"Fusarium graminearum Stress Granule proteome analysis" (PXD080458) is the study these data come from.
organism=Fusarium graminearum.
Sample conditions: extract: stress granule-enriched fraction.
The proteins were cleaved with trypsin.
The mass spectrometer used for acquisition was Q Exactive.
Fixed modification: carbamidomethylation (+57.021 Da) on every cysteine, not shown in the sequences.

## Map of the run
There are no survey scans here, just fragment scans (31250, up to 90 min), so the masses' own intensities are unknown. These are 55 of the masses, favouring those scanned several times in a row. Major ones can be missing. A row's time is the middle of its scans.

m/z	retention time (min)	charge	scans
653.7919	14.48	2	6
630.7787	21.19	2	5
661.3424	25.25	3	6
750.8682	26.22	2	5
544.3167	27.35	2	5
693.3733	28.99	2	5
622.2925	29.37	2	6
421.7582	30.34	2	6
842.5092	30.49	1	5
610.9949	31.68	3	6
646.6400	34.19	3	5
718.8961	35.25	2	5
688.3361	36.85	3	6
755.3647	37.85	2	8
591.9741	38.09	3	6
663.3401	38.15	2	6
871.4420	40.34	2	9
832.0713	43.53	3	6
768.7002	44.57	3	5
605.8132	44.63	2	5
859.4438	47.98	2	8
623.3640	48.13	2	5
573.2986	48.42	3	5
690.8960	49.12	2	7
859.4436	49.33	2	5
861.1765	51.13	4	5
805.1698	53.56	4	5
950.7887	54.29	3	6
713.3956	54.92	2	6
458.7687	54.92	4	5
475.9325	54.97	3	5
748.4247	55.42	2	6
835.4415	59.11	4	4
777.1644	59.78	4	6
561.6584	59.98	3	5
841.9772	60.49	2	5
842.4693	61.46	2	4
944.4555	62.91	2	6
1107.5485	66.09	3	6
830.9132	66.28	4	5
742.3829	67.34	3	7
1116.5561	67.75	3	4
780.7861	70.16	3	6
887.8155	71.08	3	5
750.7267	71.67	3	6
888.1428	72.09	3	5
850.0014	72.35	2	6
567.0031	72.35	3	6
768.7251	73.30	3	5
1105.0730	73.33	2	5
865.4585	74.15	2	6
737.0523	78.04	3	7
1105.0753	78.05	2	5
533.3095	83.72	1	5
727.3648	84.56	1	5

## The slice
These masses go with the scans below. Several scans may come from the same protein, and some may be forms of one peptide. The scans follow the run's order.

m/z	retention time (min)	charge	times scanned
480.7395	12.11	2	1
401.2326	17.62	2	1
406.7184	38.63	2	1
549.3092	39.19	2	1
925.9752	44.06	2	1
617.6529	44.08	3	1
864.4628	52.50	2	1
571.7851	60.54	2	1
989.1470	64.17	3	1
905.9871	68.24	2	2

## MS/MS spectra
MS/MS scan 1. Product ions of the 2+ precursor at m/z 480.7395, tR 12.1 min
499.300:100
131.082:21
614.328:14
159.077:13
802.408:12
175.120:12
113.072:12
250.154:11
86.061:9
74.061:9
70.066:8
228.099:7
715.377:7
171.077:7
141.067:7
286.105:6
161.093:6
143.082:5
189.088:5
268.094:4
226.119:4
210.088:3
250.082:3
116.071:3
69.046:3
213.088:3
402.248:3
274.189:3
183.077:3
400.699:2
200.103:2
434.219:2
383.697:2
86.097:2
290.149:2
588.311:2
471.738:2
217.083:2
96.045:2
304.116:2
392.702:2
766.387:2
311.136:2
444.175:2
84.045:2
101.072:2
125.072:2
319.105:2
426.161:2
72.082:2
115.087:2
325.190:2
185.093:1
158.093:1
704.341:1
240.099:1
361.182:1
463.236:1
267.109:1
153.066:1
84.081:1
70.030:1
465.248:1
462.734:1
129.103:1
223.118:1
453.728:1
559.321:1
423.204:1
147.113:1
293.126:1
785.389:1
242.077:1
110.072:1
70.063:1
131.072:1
Best match: GTSTDPQVR
Conf.: 99%
From: Uncharacterized protein (FUG_LOCUS350146, A0A2H3G1J8, Gibberella zeae)
Fragment annotation:
- y(4), 499.30
- a(2), 131.08
- y(5), 614.33
- b(2), 159.08
- y(7), 802.41
- y(1), 175.12
- y(4)²⁺, 250.15
- T immonium, 74.06
- P immonium, 70.07
- b(3)-H2O, 228.10
- y(6), 715.38
- TS-H2O internal, 171.08
- b(2)-H2O, 141.07
- STD-H2O internal, 286.11
- TS-CO internal, 161.09
- TS internal, 189.09
- PQ internal, 226.12
- DP internal, 213.09
- y(3), 402.25
- y(2), 274.19
- prec-H2O²⁺, 471.74
- TD internal, 217.08
- STD internal, 304.12
- y(7)-H2O²⁺, 392.70
- b(5)-H2O, 444.18
- Q-NH3 immonium, 84.05
- Q immonium, 101.07
- V immonium, 72.08
- PQV internal, 325.19
- DP-CO internal, 185.09
- y(1)-NH3, 158.09
- y(7)-NH3, 785.39

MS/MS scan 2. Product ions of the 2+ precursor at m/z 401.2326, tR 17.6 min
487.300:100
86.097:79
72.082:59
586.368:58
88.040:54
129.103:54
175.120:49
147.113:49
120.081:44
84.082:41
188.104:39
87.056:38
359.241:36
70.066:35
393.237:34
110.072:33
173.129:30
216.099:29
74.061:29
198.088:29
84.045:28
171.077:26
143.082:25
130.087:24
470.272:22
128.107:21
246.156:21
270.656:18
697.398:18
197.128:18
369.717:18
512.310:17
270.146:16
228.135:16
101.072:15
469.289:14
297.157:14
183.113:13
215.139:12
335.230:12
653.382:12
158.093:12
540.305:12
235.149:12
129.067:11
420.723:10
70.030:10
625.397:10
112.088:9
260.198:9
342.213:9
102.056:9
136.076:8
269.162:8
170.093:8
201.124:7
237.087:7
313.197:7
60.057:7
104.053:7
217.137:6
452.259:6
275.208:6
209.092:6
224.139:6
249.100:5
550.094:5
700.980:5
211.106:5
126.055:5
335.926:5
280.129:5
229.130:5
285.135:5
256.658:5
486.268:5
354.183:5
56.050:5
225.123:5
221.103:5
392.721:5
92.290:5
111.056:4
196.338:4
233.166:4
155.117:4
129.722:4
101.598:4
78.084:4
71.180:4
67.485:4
Best match: NTVQIAR
Conf.: 85%
Alternatives: other (15%)
From: Uncharacterized protein (FUG_LOCUS350146, A0A2H3G1J8, Gibberella zeae)
Fragment annotation:
- y(4), 487.30
- L/I immonium, 86.10
- V immonium, 72.08
- y(5), 586.37
- y(1), 175.12
- a(2), 188.10
- a(1), 87.06
- y(3), 359.24
- b(2), 216.10
- T immonium, 74.06
- b(2)-H2O, 198.09
- Q-NH3 immonium, 84.05
- y(4)-NH3, 470.27
- y(2), 246.16
- Q immonium, 101.07
- y(4)-H2O, 469.29
- b(3)-H2O, 297.16
- y(1)-NH3, 158.09
- R-NH3 immonium, 112.09
- y(3)-NH3, 342.21
- y(2)-NH3, 229.13
- prec-NH3²⁺, 392.72

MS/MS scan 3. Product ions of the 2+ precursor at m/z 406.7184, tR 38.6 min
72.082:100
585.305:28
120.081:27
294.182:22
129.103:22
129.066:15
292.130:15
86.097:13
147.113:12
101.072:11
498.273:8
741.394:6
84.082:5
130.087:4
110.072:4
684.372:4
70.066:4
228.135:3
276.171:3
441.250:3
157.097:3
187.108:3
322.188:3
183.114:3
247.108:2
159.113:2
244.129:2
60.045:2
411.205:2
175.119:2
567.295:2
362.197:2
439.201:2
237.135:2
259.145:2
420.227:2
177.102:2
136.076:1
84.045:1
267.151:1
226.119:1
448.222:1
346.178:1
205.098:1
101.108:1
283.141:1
Best match: AGVSGFFK
Conf.: 99%
From: Uncharacterized protein (FUG_LOCUS350146, A0A2H3G1J8, Gibberella zeae)
Fragment annotation:
- V immonium, 72.08
- y(5), 585.31
- F immonium, 120.08
- y(2), 294.18
- y(1)-H2O, 129.10
- b(2), 129.07
- SGF internal, 292.13
- y(1), 147.11
- a(2), 101.07
- y(4), 498.27
- y(7), 741.39
- K-NH3 immonium, 84.08
- y(1)-NH3, 130.09
- y(6), 684.37
- b(3), 228.14
- y(2)-H2O, 276.17
- y(3), 441.25
- GV internal, 157.10
- VS internal, 187.11
- VS-CO internal, 159.11
- GVS internal, 244.13
- S immonium, 60.05
- y(5)-H2O, 567.30
- y(7)-H2O²⁺, 362.20
- SGFF internal, 439.20
- GF-CO internal, 177.10
- GVS-H2O internal, 226.12
- GF internal, 205.10
- K immonium, 101.11

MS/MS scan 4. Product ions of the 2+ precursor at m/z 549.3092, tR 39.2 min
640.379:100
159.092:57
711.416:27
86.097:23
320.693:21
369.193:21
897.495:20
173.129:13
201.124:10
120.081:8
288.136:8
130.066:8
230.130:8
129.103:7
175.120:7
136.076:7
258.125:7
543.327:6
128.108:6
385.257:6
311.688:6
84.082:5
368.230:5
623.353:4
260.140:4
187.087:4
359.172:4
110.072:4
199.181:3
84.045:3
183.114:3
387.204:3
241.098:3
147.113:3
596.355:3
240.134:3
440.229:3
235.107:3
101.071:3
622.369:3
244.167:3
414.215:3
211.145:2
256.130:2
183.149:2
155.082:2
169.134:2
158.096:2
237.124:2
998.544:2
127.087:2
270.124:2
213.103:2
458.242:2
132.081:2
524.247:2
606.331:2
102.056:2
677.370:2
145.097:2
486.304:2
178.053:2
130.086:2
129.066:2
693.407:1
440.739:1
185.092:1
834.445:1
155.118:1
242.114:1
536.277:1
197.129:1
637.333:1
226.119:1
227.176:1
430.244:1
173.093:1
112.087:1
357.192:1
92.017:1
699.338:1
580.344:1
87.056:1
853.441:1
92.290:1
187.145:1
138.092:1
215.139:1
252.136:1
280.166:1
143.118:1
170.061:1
Best match: VTWAPGTPLR
Conf.: 99%
From: Uncharacterized protein (FUG_LOCUS257893, A0A2H3FWZ6, Gibberella zeae)
Fragment annotation:
- y(6), 640.38
- W immonium, 159.09
- y(7), 711.42
- L/I immonium, 86.10
- y(6)²⁺, 320.69
- b(3)-H2O, 369.19
- y(8), 897.50
- a(2), 173.13
- b(2), 201.12
- TW internal, 288.14
- WA-CO internal, 230.13
- y(1), 175.12
- WA internal, 258.13
- y(5), 543.33
- y(3), 385.26
- y(6)-H2O²⁺, 311.69
- y(3)-NH3, 368.23
- y(6)-NH3, 623.35
- TW-CO internal, 260.14
- TWA internal, 359.17
- b(2)-H2O, 183.11
- b(3), 387.20
- b(4)-H2O, 440.23
- y(6)-H2O, 622.37
- PL internal, 211.15
- PGT internal, 256.13
- PL-CO internal, 183.15
- PG internal, 155.08
- y(9), 998.54
- PG-CO internal, 127.09
- TW-H2O internal, 270.12
- b(4), 458.24
- y(4), 486.30
- y(7)-H2O, 693.41
- y(8)-NH3²⁺, 440.74
- APG internal, 226.12
- a(4), 430.24
- R-NH3 immonium, 112.09

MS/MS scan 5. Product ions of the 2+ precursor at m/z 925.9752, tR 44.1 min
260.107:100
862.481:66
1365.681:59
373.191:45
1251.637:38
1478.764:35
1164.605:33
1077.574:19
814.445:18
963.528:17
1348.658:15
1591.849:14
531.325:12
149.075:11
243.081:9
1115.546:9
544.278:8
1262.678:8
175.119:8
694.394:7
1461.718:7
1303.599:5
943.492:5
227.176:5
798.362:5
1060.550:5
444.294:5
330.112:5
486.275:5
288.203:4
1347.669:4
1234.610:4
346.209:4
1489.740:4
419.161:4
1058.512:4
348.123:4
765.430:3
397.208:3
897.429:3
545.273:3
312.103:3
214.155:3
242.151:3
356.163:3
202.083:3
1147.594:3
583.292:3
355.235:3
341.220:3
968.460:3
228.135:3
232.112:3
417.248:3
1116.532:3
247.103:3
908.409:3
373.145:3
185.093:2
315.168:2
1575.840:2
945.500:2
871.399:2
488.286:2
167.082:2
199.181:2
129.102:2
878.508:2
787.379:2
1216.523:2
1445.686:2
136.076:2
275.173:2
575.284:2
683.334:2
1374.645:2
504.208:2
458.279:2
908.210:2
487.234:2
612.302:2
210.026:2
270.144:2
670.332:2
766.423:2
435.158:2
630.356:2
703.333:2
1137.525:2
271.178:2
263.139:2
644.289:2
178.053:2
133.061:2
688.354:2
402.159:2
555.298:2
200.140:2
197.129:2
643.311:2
Best match: MQILNSSNTPAYSGVIR
Conf.: 99%
From: Uncharacterized protein (FUG_LOCUS350146, A0A2H3G1J8, Gibberella zeae)
Fragment annotation:
- b(2), 260.11
- y(8), 862.48
- y(13), 1365.68
- b(3), 373.19
- y(12), 1251.64
- y(14), 1478.76
- y(11), 1164.61
- y(10), 1077.57
- y(9), 963.53
- y(13)-NH3, 1348.66
- y(15), 1591.85
- y(5), 531.33
- b(2)-NH3, 243.08
- y(1), 175.12
- y(6), 694.39
- b(12)-NH3, 1303.60
- IL internal, 227.18
- y(10)-NH3, 1060.55
- y(4), 444.29
- b(4), 486.28
- y(2), 288.20
- y(13)-H2O, 1347.67
- y(12)-NH3, 1234.61
- y(7), 765.43
- QI-CO internal, 214.16
- QI internal, 242.15
- b(3)-NH3, 356.16
- NS internal, 202.08
- b(5)-NH3, 583.29
- QIL internal, 355.24
- ILN internal, 341.22
- LN internal, 228.14
- a(2), 232.11
- LNS internal, 315.17
- b(8)-NH3, 871.40
- IL-CO internal, 199.18
- Y immonium, 136.08
- PAYSGV internal, 575.28
- a(4), 458.28
- TPA internal, 270.14
- b(6)-NH3, 670.33
- y(2)-NH3, 271.18
- LN-CO internal, 200.14

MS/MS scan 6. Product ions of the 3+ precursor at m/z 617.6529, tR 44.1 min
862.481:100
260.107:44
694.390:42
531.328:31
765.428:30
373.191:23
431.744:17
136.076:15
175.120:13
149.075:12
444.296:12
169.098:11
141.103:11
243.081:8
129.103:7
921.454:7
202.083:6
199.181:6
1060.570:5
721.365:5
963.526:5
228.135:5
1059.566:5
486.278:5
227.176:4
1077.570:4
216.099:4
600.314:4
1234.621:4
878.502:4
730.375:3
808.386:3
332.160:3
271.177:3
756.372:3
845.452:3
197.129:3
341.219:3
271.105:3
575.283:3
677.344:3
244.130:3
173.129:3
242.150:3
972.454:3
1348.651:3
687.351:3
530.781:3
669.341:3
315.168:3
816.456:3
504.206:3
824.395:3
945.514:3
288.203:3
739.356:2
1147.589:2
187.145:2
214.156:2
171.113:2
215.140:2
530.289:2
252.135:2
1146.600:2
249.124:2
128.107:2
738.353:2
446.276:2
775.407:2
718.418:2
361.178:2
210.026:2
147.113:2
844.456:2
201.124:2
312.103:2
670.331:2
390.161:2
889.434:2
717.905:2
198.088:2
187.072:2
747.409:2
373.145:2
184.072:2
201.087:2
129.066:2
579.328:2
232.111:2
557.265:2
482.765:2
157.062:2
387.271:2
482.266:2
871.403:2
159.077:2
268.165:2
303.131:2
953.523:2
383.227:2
Same neutral mass as scan 5, at another charge and at about the same time. Shared peaks include that scan's y(2), y(4), y(5), y(6), y(7), y(8), y(9) and y(10).
Best match: MQILNSSNTPAYSGVIR
Conf.: 99%
From: Uncharacterized protein (FUG_LOCUS350146, A0A2H3G1J8, Gibberella zeae)
Fragment annotation:
- y(8), 862.48
- b(2), 260.11
- y(6), 694.39
- y(5), 531.33
- y(7), 765.43
- b(3), 373.19
- y(8)²⁺, 431.74
- Y immonium, 136.08
- y(1), 175.12
- y(4), 444.30
- PA internal, 169.10
- PA-CO internal, 141.10
- b(2)-NH3, 243.08
- NS internal, 202.08
- IL-CO internal, 199.18
- y(10)-H2O iso1, 1060.57
- y(9), 963.53
- LN internal, 228.14
- y(10)-H2O, 1059.57
- b(4), 486.28
- IL internal, 227.18
- y(10), 1077.57
- NT internal, 216.10
- b(5), 600.31
- PAY internal, 332.16
- y(2)-NH3, 271.18
- b(7)-H2O, 756.37
- y(8)-NH3, 845.45
- ILN internal, 341.22
- PAYSGV internal, 575.28
- SGV internal, 244.13
- QI internal, 242.15
- b(9)-NH3, 972.45
- y(13)-NH3, 1348.65
- b(6), 687.35
- y(10)-NH3²⁺, 530.78
- b(6)-H2O, 669.34
- LNS internal, 315.17
- y(9)-H2O, 945.51
- y(2), 288.20
- QI-CO internal, 214.16
- y(10)-H2O²⁺, 530.29
- y(11)-H2O, 1146.60
- b(6)-NH3, 670.33
- SSNT internal, 390.16
- NT-H2O internal, 198.09
- NS-H2O internal, 184.07
- a(2), 232.11
- y(9)²⁺ iso1, 482.77
- y(3), 387.27
- y(9)²⁺, 482.27
- b(8)-NH3, 871.40
- SNT internal, 303.13

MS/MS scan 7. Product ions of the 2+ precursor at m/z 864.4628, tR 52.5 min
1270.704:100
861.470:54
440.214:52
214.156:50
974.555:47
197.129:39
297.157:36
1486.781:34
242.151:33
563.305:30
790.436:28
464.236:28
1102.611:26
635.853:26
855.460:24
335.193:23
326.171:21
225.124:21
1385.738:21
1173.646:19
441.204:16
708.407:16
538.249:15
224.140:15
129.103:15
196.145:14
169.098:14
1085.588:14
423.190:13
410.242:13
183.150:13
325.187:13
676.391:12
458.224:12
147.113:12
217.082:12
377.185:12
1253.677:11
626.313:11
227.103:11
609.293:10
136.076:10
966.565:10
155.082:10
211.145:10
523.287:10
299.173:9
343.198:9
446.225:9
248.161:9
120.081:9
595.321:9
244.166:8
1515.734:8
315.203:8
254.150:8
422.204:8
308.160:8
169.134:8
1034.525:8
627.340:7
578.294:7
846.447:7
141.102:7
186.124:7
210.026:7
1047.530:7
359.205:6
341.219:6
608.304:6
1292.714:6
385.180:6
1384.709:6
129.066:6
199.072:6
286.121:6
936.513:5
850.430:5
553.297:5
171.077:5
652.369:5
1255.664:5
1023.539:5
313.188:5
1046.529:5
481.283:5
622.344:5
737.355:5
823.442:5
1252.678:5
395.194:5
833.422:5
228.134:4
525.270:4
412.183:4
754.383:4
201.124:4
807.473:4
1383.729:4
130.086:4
Best match: QLTDPAQLANIVESTK
Conf.: 99%
From: Uncharacterized protein (FUG_LOCUS257893, A0A2H3FWZ6, Gibberella zeae)
Fragment annotation:
- y(12), 1270.70
- y(8), 861.47
- b(4)-H2O, 440.21
- a(2), 214.16
- y(9), 974.56
- PAQ internal, 297.16
- y(14), 1486.78
- b(2), 242.15
- y(5), 563.31
- y(7), 790.44
- y(4), 464.24
- y(10), 1102.61
- y(12)²⁺, 635.85
- prec-H2O²⁺, 855.46
- y(3), 335.19
- b(3)-NH3, 326.17
- b(2)-NH3, 225.12
- y(13), 1385.74
- y(11), 1173.65
- b(4)-NH3, 441.20
- b(5)-NH3, 538.25
- b(2)-H2O, 224.14
- y(1)-H2O, 129.10
- PA internal, 169.10
- y(10)-NH3, 1085.59
- PAQL internal, 410.24
- b(3)-H2O, 325.19
- y(6), 676.39
- b(4), 458.22
- y(1), 147.11
- TD internal, 217.08
- y(12)-NH3, 1253.68
- b(6), 626.31
- b(6)-NH3, 609.29
- LAN internal, 299.17
- b(3), 343.20
- y(4)-H2O, 446.23
- y(2), 248.16
- PAQLAN internal, 595.32
- a(3), 315.20
- b(10)-H2O, 1034.53
- y(12)-NH3²⁺, 627.34
- PA-CO internal, 141.10
- b(6)-H2O, 608.30
- TD-H2O internal, 199.07
- b(8)-NH3, 850.43
- AQL internal, 313.19
- b(7)-NH3, 737.36
- NI internal, 228.13
- DPAQ internal, 412.18
- y(1)-NH3, 130.09

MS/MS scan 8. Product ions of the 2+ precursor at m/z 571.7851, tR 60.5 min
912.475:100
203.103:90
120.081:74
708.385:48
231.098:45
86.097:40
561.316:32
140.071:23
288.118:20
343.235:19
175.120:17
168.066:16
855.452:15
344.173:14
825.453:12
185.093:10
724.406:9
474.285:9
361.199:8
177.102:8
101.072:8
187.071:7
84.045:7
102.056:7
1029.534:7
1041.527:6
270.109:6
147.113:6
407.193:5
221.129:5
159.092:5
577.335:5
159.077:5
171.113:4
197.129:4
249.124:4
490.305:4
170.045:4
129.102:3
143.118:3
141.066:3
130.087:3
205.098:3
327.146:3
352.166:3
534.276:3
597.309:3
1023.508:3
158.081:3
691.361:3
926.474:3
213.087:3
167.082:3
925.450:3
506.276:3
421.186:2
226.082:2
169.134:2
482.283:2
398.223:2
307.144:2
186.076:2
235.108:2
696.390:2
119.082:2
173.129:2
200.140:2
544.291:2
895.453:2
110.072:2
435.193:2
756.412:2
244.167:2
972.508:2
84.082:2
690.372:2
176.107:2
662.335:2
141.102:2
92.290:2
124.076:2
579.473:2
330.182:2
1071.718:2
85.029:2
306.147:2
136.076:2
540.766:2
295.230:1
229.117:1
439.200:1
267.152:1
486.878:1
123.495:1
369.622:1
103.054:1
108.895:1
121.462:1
Best match: TEGFFSLWR
Conf.: 99%
From: Uncharacterized protein (FUG_LOCUS350146, A0A2H3G1J8, Gibberella zeae)
Fragment annotation:
- y(7), 912.48
- a(2), 203.10
- F immonium, 120.08
- y(5), 708.39
- b(2), 231.10
- L/I immonium, 86.10
- y(4), 561.32
- b(3), 288.12
- y(1), 175.12
- y(6), 855.45
- y(2)-NH3, 344.17
- y(3), 474.29
- y(2), 361.20
- GF-CO internal, 177.10
- EG internal, 187.07
- E-H2O immonium, 84.05
- E immonium, 102.06
- y(8), 1041.53
- b(3)-H2O, 270.11
- a(4), 407.19
- W immonium, 159.09
- EG-CO internal, 159.08
- GF internal, 205.10
- GFF internal, 352.17
- FSLW internal, 534.28
- y(8)-H2O, 1023.51
- y(5)-NH3, 691.36
- b(2)-H2O, 213.09
- FS internal, 235.11
- y(4)-NH3, 544.29
- y(7)-NH3, 895.45
- b(4), 435.19
- y(5)-H2O, 690.37
- GFFS internal, 439.20

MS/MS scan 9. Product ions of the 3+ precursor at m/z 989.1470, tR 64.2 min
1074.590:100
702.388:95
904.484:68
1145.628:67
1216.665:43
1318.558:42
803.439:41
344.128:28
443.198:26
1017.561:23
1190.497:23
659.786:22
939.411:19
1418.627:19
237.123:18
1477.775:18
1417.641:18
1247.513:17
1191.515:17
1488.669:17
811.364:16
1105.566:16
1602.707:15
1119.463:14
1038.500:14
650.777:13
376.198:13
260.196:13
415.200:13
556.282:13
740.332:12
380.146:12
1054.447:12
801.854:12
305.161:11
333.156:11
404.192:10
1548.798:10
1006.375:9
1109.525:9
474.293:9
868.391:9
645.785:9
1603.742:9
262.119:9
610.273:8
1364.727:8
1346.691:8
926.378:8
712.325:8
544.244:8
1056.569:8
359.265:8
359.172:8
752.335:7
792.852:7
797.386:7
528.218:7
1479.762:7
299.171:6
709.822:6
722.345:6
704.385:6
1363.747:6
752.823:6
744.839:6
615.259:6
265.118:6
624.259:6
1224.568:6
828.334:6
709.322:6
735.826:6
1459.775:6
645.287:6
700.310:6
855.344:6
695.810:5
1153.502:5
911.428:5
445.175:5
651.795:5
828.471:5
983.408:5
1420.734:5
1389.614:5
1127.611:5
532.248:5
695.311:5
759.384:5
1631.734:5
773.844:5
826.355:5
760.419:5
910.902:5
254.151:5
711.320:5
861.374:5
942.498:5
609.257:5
Best match: TYDPMTHCLAGAVAGGFAAGLTTPMDVIK
Conf.: 99%
From: Uncharacterized protein (FUG_LOCUS350146, A0A2H3G1J8, Gibberella zeae)
Fragment annotation:
- y(10), 1074.59
- y(6), 702.39
- y(8), 904.48
- y(11), 1145.63
- y(12), 1216.67
- b(12), 1318.56
- y(7), 803.44
- DPM internal, 344.13
- PMDV internal, 443.20
- y(9), 1017.56
- b(10), 1190.50
- b(12)²⁺, 659.79
- a(2), 237.12
- y(15), 1477.78
- b(13), 1417.64
- b(11), 1247.51
- b(14), 1488.67
- b(16), 1602.71
- b(9), 1119.46
- b(12)-H2O²⁺, 650.78
- y(2), 260.20
- PMDVI internal, 556.28
- b(3), 380.15
- b(16)²⁺, 801.85
- AGGF internal, 333.16
- y(16), 1548.80
- b(8), 1006.38
- y(4), 474.29
- GGF internal, 262.12
- y(13)-NH3, 1346.69
- y(10)-H2O, 1056.57
- y(3), 359.27
- b(16)-H2O²⁺, 792.85
- AGAV internal, 299.17
- b(13)²⁺ iso1, 709.82
- y(13), 1363.75
- b(14)²⁺, 744.84
- b(11)-H2O²⁺, 615.26
- b(2), 265.12
- b(11)²⁺, 624.26
- b(7)-H2O, 828.33
- b(13)²⁺, 709.32
- b(14)-H2O²⁺, 735.83
- y(15)-H2O, 1459.78
- b(13)-H2O²⁺, 700.31
- DPMT internal, 445.18
- y(14), 1420.73
- y(11)-H2O, 1127.61
- b(18)²⁺, 910.90

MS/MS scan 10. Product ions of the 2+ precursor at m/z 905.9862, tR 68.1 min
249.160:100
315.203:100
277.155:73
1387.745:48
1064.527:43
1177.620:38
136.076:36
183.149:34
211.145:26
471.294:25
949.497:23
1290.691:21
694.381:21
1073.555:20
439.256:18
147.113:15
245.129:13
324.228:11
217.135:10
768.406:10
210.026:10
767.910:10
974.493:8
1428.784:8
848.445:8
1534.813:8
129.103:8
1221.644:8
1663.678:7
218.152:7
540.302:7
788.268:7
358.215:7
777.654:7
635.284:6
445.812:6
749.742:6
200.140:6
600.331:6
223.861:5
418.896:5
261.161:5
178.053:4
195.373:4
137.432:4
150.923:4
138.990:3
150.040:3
Best match: YIFPLLDTTFEGVPAK
Conf.: 99%
From: LicD/FKTN/FKRP nucleotidyltransferase domain-containing protein (FUG_LOCUS306256, A0A2H3GN67, Gibberella zeae)
Fragment annotation:
- a(2), 249.16
- y(3), 315.20
- b(2), 277.16
- y(13), 1387.75
- y(10), 1064.53
- y(11), 1177.62
- Y immonium, 136.08
- PL-CO internal, 183.15
- PL internal, 211.15
- y(5), 471.29
- y(9), 949.50
- y(12), 1290.69
- y(13)²⁺, 694.38
- PLLD internal, 439.26
- y(1), 147.11
- FP internal, 245.13
- PLL internal, 324.23
- FP-CO internal, 217.14
- y(14)²⁺ iso1, 768.41
- y(14)²⁺, 767.91
- y(8), 848.45
- y(14), 1534.81
- y(1)-H2O, 129.10
- y(2), 218.15
- PLLDT internal, 540.30
- IFP internal, 358.22
- y(2)-H2O, 200.14
- y(6), 600.33
- IF internal, 261.16

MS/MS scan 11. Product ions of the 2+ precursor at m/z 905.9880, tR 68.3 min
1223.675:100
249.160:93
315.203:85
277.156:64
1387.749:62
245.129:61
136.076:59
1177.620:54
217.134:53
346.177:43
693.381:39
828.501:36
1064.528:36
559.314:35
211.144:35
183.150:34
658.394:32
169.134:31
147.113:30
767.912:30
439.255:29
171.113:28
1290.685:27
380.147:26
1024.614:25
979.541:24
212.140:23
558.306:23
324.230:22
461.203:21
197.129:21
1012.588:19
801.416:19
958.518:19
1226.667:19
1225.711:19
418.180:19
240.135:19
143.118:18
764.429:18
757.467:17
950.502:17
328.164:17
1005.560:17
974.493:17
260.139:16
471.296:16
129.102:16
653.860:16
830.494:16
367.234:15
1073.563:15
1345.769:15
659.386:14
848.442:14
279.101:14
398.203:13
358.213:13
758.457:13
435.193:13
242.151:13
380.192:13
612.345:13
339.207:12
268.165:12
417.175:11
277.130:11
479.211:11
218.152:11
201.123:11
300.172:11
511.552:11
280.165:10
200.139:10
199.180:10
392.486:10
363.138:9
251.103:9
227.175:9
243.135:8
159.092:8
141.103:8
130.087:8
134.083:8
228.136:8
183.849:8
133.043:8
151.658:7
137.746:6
The same precursor as scan 10 and at about the same time. The peaks in common include scan 10's y(2), y(3), y(5), y(10), y(11), y(12), y(13) and y(14)²⁺.
Best match: YIFPLLDTTFEGVPAK
Conf.: 99%
From: LicD/FKTN/FKRP nucleotidyltransferase domain-containing protein (FUG_LOCUS306256, A0A2H3GN67, Gibberella zeae)
Fragment annotation:
- a(2), 249.16
- y(3), 315.20
- b(2), 277.16
- y(13), 1387.75
- Y immonium, 136.08
- y(11), 1177.62
- y(10), 1064.53
- y(1), 147.11
- y(14)²⁺, 767.91
- PLLD internal, 439.26
- y(12), 1290.69
- PLL internal, 324.23
- y(5), 471.30
- y(1)-H2O, 129.10
- IFP internal, 358.21
- VPA internal, 268.17
- TTFE internal, 479.21
- y(2), 218.15
- y(2)-NH3, 201.12
- y(2)-H2O, 200.14
- y(1)-NH3, 130.09

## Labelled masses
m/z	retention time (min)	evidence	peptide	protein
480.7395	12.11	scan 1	GTSTDPQVR	Uncharacterized protein (A0A2H3G1J8)
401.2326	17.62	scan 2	NTVQIAR	Uncharacterized protein (A0A2H3G1J8)
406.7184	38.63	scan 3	AGVSGFFK	Uncharacterized protein (A0A2H3G1J8)
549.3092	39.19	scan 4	VTWAPGTPLR	Uncharacterized protein (A0A2H3FWZ6)
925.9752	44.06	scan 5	MQILNSSNTPAYSGVIR	Uncharacterized protein (A0A2H3G1J8)
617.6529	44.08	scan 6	MQILNSSNTPAYSGVIR	Uncharacterized protein (A0A2H3G1J8)
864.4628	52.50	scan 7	QLTDPAQLANIVESTK	Uncharacterized protein (A0A2H3FWZ6)
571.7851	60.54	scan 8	TEGFFSLWR	Uncharacterized protein (A0A2H3G1J8)
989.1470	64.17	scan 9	TYDPMTHCLAGAVAGGFAAGLTTPMDVIK	Uncharacterized protein (A0A2H3G1J8)
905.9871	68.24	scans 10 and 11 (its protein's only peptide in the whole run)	YIFPLLDTTFEGVPAK	LicD/FKTN/FKRP nucleotidyltransferase domain-containing protein (A0A2H3GN67) (rests on one peptide)

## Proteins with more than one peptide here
- Scans 1, 2, 3, 5, 6, 8 and 9: 6 peptides of Uncharacterized protein (FUG_LOCUS350146, A0A2H3G1J8, Gibberella zeae). These scans cover residues 70-102, 229-257, 264-272 and 288-295 of its 332 residues.
- Scans 4 and 7: 2 peptides of Uncharacterized protein (FUG_LOCUS257893, A0A2H3FWZ6, Gibberella zeae). These scans cover residues 76-91 and 344-353 of its 412 residues.